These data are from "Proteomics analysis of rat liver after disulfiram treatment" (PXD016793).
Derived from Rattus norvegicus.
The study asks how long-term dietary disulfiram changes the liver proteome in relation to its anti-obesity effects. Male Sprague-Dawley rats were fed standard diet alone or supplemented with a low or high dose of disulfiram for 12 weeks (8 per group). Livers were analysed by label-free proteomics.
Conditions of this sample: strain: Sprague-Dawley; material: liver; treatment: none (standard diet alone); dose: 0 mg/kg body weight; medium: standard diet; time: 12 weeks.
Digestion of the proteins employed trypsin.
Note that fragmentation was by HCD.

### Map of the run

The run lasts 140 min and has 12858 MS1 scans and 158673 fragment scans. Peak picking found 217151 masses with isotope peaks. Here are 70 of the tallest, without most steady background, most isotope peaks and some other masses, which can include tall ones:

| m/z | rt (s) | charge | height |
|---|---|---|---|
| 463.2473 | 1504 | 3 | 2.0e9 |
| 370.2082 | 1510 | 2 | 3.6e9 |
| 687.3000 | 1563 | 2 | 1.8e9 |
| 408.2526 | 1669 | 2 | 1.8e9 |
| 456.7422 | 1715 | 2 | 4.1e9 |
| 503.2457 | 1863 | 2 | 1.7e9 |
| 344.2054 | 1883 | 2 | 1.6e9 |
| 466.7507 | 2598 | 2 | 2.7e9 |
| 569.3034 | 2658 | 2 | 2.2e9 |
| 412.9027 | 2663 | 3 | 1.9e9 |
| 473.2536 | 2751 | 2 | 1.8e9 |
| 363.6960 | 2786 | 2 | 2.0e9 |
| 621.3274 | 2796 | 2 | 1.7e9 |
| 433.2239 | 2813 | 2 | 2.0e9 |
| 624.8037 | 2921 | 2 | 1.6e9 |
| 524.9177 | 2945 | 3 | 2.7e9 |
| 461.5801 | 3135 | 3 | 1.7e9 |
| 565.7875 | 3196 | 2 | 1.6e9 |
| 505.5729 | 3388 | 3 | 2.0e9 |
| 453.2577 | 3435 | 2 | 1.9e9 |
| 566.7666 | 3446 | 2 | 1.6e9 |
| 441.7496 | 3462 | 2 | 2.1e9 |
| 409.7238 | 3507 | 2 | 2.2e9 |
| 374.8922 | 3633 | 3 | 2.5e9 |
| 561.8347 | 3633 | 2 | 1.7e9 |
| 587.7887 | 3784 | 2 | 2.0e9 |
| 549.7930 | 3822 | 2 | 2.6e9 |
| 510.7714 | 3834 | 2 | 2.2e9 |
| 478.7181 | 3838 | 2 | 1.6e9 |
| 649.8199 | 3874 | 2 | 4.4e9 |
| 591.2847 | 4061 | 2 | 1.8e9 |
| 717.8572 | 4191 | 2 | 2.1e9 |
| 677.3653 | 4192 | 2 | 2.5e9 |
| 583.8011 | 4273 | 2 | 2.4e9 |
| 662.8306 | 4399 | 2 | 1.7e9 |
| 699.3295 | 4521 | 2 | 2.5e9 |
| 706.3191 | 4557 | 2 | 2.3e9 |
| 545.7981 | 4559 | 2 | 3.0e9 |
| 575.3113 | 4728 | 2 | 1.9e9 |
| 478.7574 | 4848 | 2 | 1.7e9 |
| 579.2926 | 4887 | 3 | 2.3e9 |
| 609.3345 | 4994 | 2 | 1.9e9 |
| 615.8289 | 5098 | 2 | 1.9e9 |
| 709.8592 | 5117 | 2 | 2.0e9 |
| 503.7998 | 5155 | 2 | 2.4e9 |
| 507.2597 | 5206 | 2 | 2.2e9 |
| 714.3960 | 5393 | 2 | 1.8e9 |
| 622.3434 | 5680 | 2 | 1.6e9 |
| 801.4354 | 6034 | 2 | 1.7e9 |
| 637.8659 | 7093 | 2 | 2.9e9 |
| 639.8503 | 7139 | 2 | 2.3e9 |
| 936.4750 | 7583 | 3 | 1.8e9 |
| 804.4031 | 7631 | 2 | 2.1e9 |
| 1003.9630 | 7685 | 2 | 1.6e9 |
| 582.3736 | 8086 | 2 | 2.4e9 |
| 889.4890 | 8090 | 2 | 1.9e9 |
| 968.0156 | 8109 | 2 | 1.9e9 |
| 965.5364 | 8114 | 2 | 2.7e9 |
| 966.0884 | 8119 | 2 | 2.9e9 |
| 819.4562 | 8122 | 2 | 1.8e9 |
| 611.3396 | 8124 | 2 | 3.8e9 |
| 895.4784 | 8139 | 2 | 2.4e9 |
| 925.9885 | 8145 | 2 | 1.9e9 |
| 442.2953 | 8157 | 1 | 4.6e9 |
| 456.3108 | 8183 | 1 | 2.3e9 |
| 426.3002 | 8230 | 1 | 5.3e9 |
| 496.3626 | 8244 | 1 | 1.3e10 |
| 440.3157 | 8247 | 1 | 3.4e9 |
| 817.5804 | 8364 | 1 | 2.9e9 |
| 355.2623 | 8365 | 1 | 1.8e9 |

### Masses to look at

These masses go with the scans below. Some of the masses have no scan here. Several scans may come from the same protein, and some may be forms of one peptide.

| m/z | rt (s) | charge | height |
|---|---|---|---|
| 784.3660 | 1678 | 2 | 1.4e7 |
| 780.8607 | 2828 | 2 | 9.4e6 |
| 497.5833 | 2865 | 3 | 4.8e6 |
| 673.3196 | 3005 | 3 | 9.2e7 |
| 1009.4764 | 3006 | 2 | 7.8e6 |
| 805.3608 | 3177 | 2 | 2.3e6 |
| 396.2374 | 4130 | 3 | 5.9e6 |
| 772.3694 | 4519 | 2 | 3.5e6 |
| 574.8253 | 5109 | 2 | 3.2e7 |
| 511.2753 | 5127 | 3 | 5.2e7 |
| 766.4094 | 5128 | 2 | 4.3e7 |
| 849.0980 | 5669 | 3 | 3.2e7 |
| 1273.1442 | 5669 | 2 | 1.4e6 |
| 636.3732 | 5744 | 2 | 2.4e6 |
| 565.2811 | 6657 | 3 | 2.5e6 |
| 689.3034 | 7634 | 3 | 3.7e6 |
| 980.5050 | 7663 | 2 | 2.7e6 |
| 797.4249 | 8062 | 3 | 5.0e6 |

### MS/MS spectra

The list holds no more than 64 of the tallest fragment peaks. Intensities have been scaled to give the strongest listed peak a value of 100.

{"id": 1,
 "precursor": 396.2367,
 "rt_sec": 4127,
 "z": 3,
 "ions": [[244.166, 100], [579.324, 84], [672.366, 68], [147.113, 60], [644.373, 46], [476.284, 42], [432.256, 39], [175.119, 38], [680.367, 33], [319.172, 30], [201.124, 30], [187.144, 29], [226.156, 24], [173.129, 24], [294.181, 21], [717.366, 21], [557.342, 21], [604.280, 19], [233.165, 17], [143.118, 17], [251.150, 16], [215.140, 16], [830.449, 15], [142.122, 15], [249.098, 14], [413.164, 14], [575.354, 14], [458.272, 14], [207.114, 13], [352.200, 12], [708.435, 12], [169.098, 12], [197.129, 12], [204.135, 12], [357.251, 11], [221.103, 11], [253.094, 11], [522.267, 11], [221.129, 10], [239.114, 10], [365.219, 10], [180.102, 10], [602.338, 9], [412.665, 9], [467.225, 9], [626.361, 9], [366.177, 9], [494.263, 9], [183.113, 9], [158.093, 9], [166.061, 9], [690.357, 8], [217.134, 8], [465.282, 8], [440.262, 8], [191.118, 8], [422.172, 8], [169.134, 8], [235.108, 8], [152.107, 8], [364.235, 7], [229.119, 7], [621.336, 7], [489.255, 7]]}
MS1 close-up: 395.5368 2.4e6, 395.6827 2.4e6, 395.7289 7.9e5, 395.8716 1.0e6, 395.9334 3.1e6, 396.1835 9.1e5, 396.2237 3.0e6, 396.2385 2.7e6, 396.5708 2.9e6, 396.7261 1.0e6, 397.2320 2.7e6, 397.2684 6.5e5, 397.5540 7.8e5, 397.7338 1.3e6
Rank 1: IDIHTHILPK
P(correct): 0.99
Source protein: 2-amino-3-carboxymuconate-6-semialdehyde decarboxylase (Acmsd, Q8R5M5)
What each peak is:
ion	m/z
y1	147.113
a2	201.124
y2-H2O	226.156
b2	229.119
y2	244.166
internal IHT	352.200
y3	357.251
internal HIL	364.235
internal DIH	366.177
internal THIL	465.282
internal DIHT	467.225
internal IHTH	489.255
y6	708.435
b6	717.366
b7	830.449

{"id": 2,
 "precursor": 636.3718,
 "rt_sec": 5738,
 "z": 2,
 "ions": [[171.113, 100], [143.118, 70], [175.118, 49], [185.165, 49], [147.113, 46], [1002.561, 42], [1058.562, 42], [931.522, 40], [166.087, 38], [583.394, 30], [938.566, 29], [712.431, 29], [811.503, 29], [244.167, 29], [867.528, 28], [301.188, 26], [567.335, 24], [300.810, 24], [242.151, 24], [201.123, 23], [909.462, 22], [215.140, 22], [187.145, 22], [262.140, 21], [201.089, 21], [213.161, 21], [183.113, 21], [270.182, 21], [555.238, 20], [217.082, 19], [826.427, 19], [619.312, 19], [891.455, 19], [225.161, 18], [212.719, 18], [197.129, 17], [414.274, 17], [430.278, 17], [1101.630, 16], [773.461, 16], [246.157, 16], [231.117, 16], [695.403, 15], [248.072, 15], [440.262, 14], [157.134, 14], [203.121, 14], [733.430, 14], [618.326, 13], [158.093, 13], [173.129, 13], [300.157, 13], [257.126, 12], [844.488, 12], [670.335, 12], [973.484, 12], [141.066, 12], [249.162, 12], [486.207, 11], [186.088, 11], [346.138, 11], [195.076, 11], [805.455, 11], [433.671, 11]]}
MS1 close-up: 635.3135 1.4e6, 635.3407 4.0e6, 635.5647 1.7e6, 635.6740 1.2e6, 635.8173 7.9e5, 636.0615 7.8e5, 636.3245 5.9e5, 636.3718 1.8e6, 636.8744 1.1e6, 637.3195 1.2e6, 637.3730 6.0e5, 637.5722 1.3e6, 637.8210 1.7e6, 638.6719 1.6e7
Rank 1: VAVASAM(ox)VLLGPK
P(correct): 0.99
Source protein: Molybdenum cofactor biosynthesis protein 1 (Mocs1, A6JIC9)
What each peak is:
ion	m/z
a2	143.118
y1	147.113
b2	171.113
internal AVA	242.151
y2	244.167
b3	270.182
y3	301.188
y4	414.274
y7	773.461
y8	844.488
y9-CH4SO	867.528
y9	931.522
y10-CH4SO	938.566
y10	1002.561
y11	1101.630

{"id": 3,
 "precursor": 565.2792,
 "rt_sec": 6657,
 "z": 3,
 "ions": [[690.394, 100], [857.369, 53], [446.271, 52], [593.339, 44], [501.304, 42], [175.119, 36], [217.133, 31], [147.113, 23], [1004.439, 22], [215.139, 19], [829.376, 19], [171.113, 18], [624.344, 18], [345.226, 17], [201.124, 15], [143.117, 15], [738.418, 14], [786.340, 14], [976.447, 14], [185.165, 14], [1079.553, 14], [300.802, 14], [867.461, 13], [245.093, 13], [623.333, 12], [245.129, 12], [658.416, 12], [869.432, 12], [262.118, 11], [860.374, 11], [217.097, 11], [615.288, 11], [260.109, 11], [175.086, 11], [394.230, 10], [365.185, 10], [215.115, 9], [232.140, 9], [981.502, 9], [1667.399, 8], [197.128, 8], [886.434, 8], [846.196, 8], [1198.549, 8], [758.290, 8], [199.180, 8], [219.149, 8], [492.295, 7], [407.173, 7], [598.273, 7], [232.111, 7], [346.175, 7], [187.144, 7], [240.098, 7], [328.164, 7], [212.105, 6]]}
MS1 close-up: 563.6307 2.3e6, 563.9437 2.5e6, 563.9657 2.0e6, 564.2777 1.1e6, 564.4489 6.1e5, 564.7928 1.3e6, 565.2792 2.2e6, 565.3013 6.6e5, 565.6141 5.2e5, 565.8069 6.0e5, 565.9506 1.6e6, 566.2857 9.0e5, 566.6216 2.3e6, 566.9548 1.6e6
Rank 1: VC(cam)FAHGGGAFPFTIGR
P(correct): 0.99
Source protein: 2-amino-3-carboxymuconate-6-semialdehyde decarboxylase (Acmsd, Q8R5M5)
What each peak is:
ion	m/z
internal IG-CO	143.117
internal IG	171.113
y1	175.119
internal TI-CO	187.144
internal TI-H2O	197.128
y2-NH3	215.115
internal TI	215.139
internal FP-CO	217.133
a2	232.111
y2	232.140
internal FP	245.129
b2	260.109
internal PFT-H2O	328.164
y3	345.226
internal PFT	346.175
b3	407.173
y4	446.271
y5	593.339
y6	690.394
b8	786.340
a9	829.376
b9	857.369
a10	976.447
b10	1004.439
y11	1079.553

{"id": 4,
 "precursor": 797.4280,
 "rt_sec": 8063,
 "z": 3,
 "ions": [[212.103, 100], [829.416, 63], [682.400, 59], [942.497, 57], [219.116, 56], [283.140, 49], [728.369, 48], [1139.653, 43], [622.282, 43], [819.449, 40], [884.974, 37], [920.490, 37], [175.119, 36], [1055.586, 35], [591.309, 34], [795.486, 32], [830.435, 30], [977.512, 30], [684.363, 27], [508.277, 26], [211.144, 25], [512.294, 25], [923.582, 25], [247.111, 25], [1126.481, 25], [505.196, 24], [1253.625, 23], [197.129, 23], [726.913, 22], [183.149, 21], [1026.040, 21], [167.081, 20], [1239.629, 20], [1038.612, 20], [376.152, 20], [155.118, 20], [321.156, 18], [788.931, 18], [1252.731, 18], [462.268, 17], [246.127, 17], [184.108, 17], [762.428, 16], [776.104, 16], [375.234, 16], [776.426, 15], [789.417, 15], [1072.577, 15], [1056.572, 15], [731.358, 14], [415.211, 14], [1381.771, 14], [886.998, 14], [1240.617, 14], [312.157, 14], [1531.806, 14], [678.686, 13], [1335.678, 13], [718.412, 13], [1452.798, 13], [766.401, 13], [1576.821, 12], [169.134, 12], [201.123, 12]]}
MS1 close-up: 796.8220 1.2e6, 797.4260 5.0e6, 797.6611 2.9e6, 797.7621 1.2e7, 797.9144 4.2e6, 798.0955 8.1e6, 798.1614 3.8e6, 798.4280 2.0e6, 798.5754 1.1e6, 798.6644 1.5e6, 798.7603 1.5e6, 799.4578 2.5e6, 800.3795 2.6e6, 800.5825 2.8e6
Rank 1: M(ox)VEEILKYEALLLTHESSIR
P(correct): 0.99
Source protein: Fibrinogen gamma chain (Fgg, P02680)
What each peak is:
ion	m/z
y1	175.119
a2	219.116
b2	247.111
b3-CH4SO	312.157
y3	375.234
b3	376.152
y7^2+	415.211
y4	462.268
b4	505.196
y5	591.309
y6	728.369
b6	731.358
y13^2+	766.401
y7	829.416
y15^2+	886.998
y8	942.497
y9	1055.586
y18^2+	1072.577
b11	1335.678
y13	1531.806

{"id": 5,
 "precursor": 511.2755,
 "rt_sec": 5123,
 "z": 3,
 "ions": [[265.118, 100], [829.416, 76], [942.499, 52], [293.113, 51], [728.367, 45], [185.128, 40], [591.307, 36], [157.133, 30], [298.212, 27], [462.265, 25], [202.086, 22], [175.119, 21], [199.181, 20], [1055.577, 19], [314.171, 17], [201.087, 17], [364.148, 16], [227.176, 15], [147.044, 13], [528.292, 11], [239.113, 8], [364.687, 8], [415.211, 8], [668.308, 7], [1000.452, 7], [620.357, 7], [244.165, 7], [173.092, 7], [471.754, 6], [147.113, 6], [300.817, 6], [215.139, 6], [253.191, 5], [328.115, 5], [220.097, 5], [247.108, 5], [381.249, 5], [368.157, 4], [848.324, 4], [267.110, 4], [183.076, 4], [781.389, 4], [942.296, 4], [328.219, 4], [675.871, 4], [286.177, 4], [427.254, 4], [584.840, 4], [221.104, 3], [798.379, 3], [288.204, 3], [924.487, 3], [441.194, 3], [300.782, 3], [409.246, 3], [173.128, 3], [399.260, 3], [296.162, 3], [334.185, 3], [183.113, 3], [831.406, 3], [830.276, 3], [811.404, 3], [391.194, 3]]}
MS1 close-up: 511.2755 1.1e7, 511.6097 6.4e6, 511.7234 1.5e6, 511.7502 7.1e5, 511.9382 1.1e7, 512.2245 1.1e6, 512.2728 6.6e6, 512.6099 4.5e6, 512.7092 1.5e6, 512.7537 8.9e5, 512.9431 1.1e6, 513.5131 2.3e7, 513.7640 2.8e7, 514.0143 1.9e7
Relative to scan 4, the neutral mass is about 858.46 Da lighter. Recurring here: that scan's y1, y4, y5, y6, y7, y7^2+, y8 and y9.
Rank 1: YEALLLTHESSIR
P(correct): 0.99
Source protein: Fibrinogen gamma chain (Fgg, P02680)
What each peak is:
ion	m/z
internal AL-CO	157.133
internal EA-CO	173.092
y1	175.119
internal EA-H2O	183.076
internal AL	185.128
internal LL-CO	199.181
internal EA	201.087
internal LT	215.139
internal TH-H2O	221.104
internal LL	227.176
internal TH	239.113
a2	265.118
internal HE	267.110
y2	288.204
b2	293.113
y5^2+	296.162
internal ALL	298.212
internal EAL	314.171
b3	364.148
y6^2+	364.687
internal THE	368.157
y7^2+	415.211
internal EALL	427.254
y4	462.265
y8^2+	471.754
y9^2+	528.292
y10^2+	584.840
y5	591.307
y11^2+	620.357
y12-H2O^2+	675.871
y6	728.367
y7-H2O	811.404
y7	829.416
y8-H2O	924.487
y8	942.499
y9	1055.577

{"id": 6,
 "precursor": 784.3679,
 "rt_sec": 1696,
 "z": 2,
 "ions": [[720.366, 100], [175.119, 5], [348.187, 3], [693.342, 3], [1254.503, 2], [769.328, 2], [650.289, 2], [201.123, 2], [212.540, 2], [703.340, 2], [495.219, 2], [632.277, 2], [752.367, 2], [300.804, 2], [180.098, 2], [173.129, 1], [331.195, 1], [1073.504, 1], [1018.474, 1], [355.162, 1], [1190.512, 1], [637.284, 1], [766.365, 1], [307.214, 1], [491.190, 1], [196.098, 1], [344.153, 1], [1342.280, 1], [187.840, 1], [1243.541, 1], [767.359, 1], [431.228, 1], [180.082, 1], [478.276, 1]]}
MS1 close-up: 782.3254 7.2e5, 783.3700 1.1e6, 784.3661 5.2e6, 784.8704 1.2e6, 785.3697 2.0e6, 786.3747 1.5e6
Rank 1: LSIGDGQQHHM(ox)GGSK
P(correct): 0.90
Source protein: Fibrinogen gamma chain (Fgg, P02680)
What each peak is:
ion	m/z
a2	173.129
b2	201.123
y4	348.187
y5	495.219
y6	632.277
prec-CH4SO^2+	752.367
y7	769.328
y10-CH4SO	1018.474
b10	1073.504
y12-CH4SO	1190.512
y12	1254.503

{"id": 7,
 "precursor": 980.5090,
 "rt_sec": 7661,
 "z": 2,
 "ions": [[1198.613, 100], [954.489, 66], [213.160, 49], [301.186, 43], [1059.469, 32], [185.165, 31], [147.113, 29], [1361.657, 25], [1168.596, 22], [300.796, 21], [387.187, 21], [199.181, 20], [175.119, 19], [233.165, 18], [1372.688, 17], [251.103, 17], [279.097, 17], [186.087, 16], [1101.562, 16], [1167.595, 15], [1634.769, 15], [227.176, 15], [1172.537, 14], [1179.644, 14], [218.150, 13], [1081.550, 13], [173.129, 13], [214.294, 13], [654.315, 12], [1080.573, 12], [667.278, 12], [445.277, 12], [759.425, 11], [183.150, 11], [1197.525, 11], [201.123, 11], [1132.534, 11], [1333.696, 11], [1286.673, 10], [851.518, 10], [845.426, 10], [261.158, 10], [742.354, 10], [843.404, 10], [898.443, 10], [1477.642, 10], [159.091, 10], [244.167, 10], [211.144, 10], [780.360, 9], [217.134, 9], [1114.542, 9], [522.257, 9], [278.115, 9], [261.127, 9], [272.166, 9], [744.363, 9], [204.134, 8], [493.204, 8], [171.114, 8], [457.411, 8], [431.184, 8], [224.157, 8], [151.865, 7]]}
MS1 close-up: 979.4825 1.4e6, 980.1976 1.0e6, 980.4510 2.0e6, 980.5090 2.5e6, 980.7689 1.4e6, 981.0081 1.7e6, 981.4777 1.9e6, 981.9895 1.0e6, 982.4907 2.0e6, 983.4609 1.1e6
Rank 1: VILGTDYPFPLGEQEPGK
P(correct): 0.99
Source protein: 2-amino-3-carboxymuconate-6-semialdehyde decarboxylase (Acmsd, Q8R5M5)
What each peak is:
ion	m/z
y1	147.113
a2	185.165
y2	204.134
b2	213.160
y3	301.186
internal LGTD	387.187
internal PLGEQE	654.315
y7	744.363
y14-H2O^2+	780.360
y9	954.489
y10	1101.562
y11	1198.613
y12	1361.657
y15	1634.769

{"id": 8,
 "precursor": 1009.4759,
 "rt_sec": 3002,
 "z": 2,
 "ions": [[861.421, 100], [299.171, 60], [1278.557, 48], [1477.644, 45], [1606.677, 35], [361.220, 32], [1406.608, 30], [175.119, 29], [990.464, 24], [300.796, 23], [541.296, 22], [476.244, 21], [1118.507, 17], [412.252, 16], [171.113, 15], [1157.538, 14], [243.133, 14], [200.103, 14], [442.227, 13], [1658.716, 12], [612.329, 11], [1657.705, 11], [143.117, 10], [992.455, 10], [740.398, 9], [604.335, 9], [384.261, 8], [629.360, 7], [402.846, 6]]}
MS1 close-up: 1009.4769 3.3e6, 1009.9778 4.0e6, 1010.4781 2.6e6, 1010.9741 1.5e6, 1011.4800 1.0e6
Rank 1: VAQLEAQC(cam)QEPC(cam)KDSVR
P(correct): 0.99
Source protein: Fibrinogen gamma chain (Fgg, P02680)
What each peak is:
ion	m/z
a2	143.117
b2	171.113
y1	175.119
internal AQ	200.103
internal LE	243.133
b3	299.171
y3	361.220
a4	384.261
b4	412.252
internal AQLE	442.227
y4	476.244
b5	541.296
y5	604.335
b6	612.329
b7	740.398
y7	861.421
y8	990.464
y9	1118.507
b10	1157.538
y10	1278.557
y11	1406.608
y12	1477.644
y13	1606.677
b14	1657.705
b14 13C	1658.716

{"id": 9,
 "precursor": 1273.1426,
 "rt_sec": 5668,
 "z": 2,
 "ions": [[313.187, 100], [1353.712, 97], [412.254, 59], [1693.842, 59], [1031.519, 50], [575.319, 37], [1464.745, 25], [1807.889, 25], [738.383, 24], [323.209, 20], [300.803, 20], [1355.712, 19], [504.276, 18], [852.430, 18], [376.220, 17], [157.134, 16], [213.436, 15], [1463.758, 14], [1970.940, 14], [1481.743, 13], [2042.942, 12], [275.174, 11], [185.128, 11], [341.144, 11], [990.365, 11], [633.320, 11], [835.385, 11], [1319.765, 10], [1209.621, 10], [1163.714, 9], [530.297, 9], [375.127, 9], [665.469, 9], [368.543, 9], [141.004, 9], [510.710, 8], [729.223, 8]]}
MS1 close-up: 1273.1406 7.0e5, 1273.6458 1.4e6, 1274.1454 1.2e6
Rank 1: AIQVYYNPDQPPKPGMIEGATQK
P(correct): 0.99
Source protein: Fibrinogen gamma chain (Fgg, P02680)
What each peak is:
ion	m/z
a2	157.134
b2	185.128
y2	275.174
b3	313.187
internal PPK	323.209
internal PDQ	341.144
y3	376.220
b4	412.254
y5	504.276
b5	575.319
y6	633.320
b6	738.383
b7-NH3	835.385
b7	852.430
y10	1031.519
y13	1353.712
y14-H2O	1463.758
y14-NH3	1464.745
y16	1693.842
y17	1807.889
y18	1970.940

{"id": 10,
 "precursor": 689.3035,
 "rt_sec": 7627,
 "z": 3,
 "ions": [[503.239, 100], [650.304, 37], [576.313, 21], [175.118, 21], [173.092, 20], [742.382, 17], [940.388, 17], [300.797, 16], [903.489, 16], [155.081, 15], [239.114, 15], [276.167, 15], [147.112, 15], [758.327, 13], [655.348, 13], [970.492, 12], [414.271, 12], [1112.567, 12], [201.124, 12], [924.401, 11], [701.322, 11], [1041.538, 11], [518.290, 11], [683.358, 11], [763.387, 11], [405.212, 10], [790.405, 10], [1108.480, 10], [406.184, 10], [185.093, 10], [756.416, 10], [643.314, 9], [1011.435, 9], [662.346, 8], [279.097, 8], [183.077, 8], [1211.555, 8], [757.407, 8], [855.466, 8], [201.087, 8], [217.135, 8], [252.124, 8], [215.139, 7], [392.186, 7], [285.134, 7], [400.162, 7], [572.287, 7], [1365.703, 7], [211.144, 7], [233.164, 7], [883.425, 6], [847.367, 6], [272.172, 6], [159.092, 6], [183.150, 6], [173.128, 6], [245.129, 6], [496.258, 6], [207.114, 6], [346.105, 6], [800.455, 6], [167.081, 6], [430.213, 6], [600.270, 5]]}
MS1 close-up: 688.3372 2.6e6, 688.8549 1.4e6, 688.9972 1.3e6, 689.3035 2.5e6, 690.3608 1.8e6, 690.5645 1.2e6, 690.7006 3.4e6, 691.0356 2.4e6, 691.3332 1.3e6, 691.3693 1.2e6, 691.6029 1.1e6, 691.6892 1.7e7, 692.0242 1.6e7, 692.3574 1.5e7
Rank 1: no peptide assigned

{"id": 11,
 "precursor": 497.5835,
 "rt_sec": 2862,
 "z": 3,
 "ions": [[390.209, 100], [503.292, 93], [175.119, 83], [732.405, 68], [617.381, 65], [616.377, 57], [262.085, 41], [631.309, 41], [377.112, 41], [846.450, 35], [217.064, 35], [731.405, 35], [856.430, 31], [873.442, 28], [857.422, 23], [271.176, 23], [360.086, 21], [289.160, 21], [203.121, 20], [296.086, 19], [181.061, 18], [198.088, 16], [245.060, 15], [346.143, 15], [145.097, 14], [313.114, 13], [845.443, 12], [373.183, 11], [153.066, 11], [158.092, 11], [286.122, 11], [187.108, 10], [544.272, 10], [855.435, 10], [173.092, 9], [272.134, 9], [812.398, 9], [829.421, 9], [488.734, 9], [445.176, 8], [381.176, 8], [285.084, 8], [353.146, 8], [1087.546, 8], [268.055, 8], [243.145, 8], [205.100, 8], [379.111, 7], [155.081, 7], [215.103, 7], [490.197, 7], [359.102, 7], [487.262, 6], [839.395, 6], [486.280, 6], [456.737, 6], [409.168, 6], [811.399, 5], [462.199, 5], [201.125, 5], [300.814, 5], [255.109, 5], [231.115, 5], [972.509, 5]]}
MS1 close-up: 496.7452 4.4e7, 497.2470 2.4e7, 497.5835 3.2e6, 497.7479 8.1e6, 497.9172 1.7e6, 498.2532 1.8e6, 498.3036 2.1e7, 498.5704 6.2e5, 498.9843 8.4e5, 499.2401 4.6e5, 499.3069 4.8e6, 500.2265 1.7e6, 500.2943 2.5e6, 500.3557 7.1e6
Rank 1: ATMVDVGGKPETER isolated at M+1
P(correct): 0.90
Source protein: Molybdenum cofactor biosynthesis protein 1 (Mocs1, A6JIC9)
What each peak is:
ion	m/z
a2	145.097
b2-H2O	155.081
y1-NH3	158.092
b2	173.092
y1	175.119
internal GGK	243.145
b3-H2O	286.122
internal MVD	346.143
y10^2+	544.272
y5	631.309
y8-H2O	855.435
y8	873.442
y9	972.509
y10	1087.546

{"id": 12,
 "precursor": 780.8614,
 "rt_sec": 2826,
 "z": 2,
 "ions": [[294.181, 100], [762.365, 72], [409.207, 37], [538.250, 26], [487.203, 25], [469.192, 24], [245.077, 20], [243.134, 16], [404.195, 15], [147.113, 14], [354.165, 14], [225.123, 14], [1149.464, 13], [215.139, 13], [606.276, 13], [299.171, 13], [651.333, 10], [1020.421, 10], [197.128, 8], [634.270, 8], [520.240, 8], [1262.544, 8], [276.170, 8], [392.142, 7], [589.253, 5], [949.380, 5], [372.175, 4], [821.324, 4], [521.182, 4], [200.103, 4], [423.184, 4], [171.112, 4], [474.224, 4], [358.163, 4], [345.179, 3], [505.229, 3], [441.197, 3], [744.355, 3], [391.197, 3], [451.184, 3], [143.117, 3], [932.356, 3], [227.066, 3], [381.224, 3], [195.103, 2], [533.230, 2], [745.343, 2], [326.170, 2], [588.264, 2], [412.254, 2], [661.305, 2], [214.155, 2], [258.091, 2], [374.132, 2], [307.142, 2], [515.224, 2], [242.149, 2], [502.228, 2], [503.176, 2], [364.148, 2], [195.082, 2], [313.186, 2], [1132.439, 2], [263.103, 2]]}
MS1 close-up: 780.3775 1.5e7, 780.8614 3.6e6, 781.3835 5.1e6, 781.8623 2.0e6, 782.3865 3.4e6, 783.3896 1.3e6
Compared with scan 8, this peptide measures about 457.23 Da lighter. Shared peaks include that scan's b2, b3 and b4. Moved by the same mass: that scan's y7 to 404.195 (y3 here), y8 to 533.230 (y4 here), y10 to 821.324 (y6 here), y11 to 949.380 (y7 here), y12 to 1020.421 (y8 here).
Rank 1: VAQLEAQC(cam)QEPC(cam)K
P(correct): 0.99
Source protein: Fibrinogen gamma chain (Fgg, P02680)
What each peak is:
ion	m/z
a2	143.117
y1	147.113
b2	171.112
b3	299.171
y2	307.142
y3	404.195
b4	412.254
y4-H2O	515.224
y4	533.230
y6	821.324
y7-NH3	932.356
y7	949.380
y8	1020.421
y9-NH3	1132.439
y9	1149.464
y10	1262.544

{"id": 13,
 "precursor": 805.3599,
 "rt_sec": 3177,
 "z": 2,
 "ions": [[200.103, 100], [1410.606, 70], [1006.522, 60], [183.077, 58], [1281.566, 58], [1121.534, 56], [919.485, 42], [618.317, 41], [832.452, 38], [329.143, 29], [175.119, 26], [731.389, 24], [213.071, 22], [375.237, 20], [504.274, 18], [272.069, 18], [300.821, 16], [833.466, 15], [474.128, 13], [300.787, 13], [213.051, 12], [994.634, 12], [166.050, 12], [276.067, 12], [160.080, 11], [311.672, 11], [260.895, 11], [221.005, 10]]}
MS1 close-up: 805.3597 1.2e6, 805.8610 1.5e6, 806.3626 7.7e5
Rank 1: AQEC(cam)DSSTLNESIR
P(correct): 0.99
Source protein: Protein YIPF6 (Yipf6, Q4QQU5)
What each peak is:
ion	m/z
y1	175.119
b2-NH3	183.077
b2	200.103
b3	329.143
y3	375.237
y4	504.274
y5	618.317
y7	832.452
y8	919.485
y9	1006.522
y10	1121.534
y11	1281.566
y12	1410.606

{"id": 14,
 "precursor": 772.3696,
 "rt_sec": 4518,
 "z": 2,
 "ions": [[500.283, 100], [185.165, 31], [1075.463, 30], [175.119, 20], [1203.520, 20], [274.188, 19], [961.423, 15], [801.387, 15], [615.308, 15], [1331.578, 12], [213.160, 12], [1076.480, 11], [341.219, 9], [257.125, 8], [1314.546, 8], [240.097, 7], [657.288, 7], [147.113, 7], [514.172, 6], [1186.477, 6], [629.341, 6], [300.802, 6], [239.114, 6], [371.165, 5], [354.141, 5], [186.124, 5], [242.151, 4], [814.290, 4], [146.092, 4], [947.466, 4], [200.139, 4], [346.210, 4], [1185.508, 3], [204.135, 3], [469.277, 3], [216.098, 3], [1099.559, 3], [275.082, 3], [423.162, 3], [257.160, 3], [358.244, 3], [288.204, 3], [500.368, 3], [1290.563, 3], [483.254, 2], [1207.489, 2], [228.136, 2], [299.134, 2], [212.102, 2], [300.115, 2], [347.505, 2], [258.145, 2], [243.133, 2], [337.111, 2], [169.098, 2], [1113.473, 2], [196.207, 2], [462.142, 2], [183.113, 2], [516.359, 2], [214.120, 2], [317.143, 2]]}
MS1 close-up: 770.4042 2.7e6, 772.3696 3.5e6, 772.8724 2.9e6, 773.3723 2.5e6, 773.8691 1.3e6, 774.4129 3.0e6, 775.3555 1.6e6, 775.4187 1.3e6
Rank 1: VIQQNC(cam)WDPEVR
P(correct): 0.99
Source protein: 2-amino-3-carboxymuconate-6-semialdehyde decarboxylase (Acmsd, Q8R5M5)
What each peak is:
ion	m/z
y1	175.119
a2	185.165
b2	213.160
internal IQ	242.151
internal QQ	257.125
y2-NH3	257.160
y2	274.188
internal NC(cam)	275.082
b3	341.219
internal QQN	371.165
internal C(cam)WD	462.142
b4	469.277
y4-NH3	483.254
y4	500.283
y5	615.308
y10-H2O^2+	657.288
y6	801.387
y7	961.423
y8	1075.463
y9-H2O	1185.508
y9	1203.520
y10-NH3	1314.546
y10	1331.578

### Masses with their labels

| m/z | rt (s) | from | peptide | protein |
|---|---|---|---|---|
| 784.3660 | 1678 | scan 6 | LSIGDGQQHHM(ox)GGSK | Fgg |
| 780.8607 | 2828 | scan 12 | VAQLEAQC(cam)QEPC(cam)K | Fgg |
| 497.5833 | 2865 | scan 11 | ATMVDVGGKPETER isolated at M+1 | Mocs1 |
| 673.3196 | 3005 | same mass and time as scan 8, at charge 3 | VAQLEAQC(cam)QEPC(cam)KDSVR | Fgg |
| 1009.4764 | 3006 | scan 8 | VAQLEAQC(cam)QEPC(cam)KDSVR | Fgg |
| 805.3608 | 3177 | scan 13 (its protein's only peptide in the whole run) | AQEC(cam)DSSTLNESIR | Yipf6 (rests on one peptide) |
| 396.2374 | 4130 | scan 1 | IDIHTHILPK | Acmsd |
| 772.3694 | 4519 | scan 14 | VIQQNC(cam)WDPEVR | Acmsd |
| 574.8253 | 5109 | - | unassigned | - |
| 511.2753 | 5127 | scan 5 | YEALLLTHESSIR | Fgg |
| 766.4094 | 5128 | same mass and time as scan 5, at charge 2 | YEALLLTHESSIR | Fgg |
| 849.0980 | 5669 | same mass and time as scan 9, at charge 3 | AIQVYYNPDQPPKPGMIEGATQK | Fgg |
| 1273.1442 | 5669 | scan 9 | AIQVYYNPDQPPKPGMIEGATQK | Fgg |
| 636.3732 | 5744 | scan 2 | VAVASAM(ox)VLLGPK | Mocs1 |
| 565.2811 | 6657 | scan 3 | VC(cam)FAHGGGAFPFTIGR | Acmsd |
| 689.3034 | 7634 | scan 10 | unassigned | - |
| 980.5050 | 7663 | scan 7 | VILGTDYPFPLGEQEPGK | Acmsd |
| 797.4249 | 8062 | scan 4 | M(ox)VEEILKYEALLLTHESSIR | Fgg |

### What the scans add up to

- Scans 1, 3, 7 and 14: 4 peptides of 2-amino-3-carboxymuconate-6-semialdehyde decarboxylase (Acmsd, Q8R5M5). These scans cover residues 3-12, 48-59, 220-235 and 286-303 of its 336 residues.
- Scans 2 and 11: 2 peptides of Molybdenum cofactor biosynthesis protein 1 (Mocs1, A6JIC9). These scans cover residues 491-517 of its 636 residues.
- Scans 4, 5, 6, 8, 9 and 12: 6 peptides of Fibrinogen gamma chain (Fgg, P02680). These scans cover residues 89-111, 115-134, 154-170 and 418-432 of its 445 residues.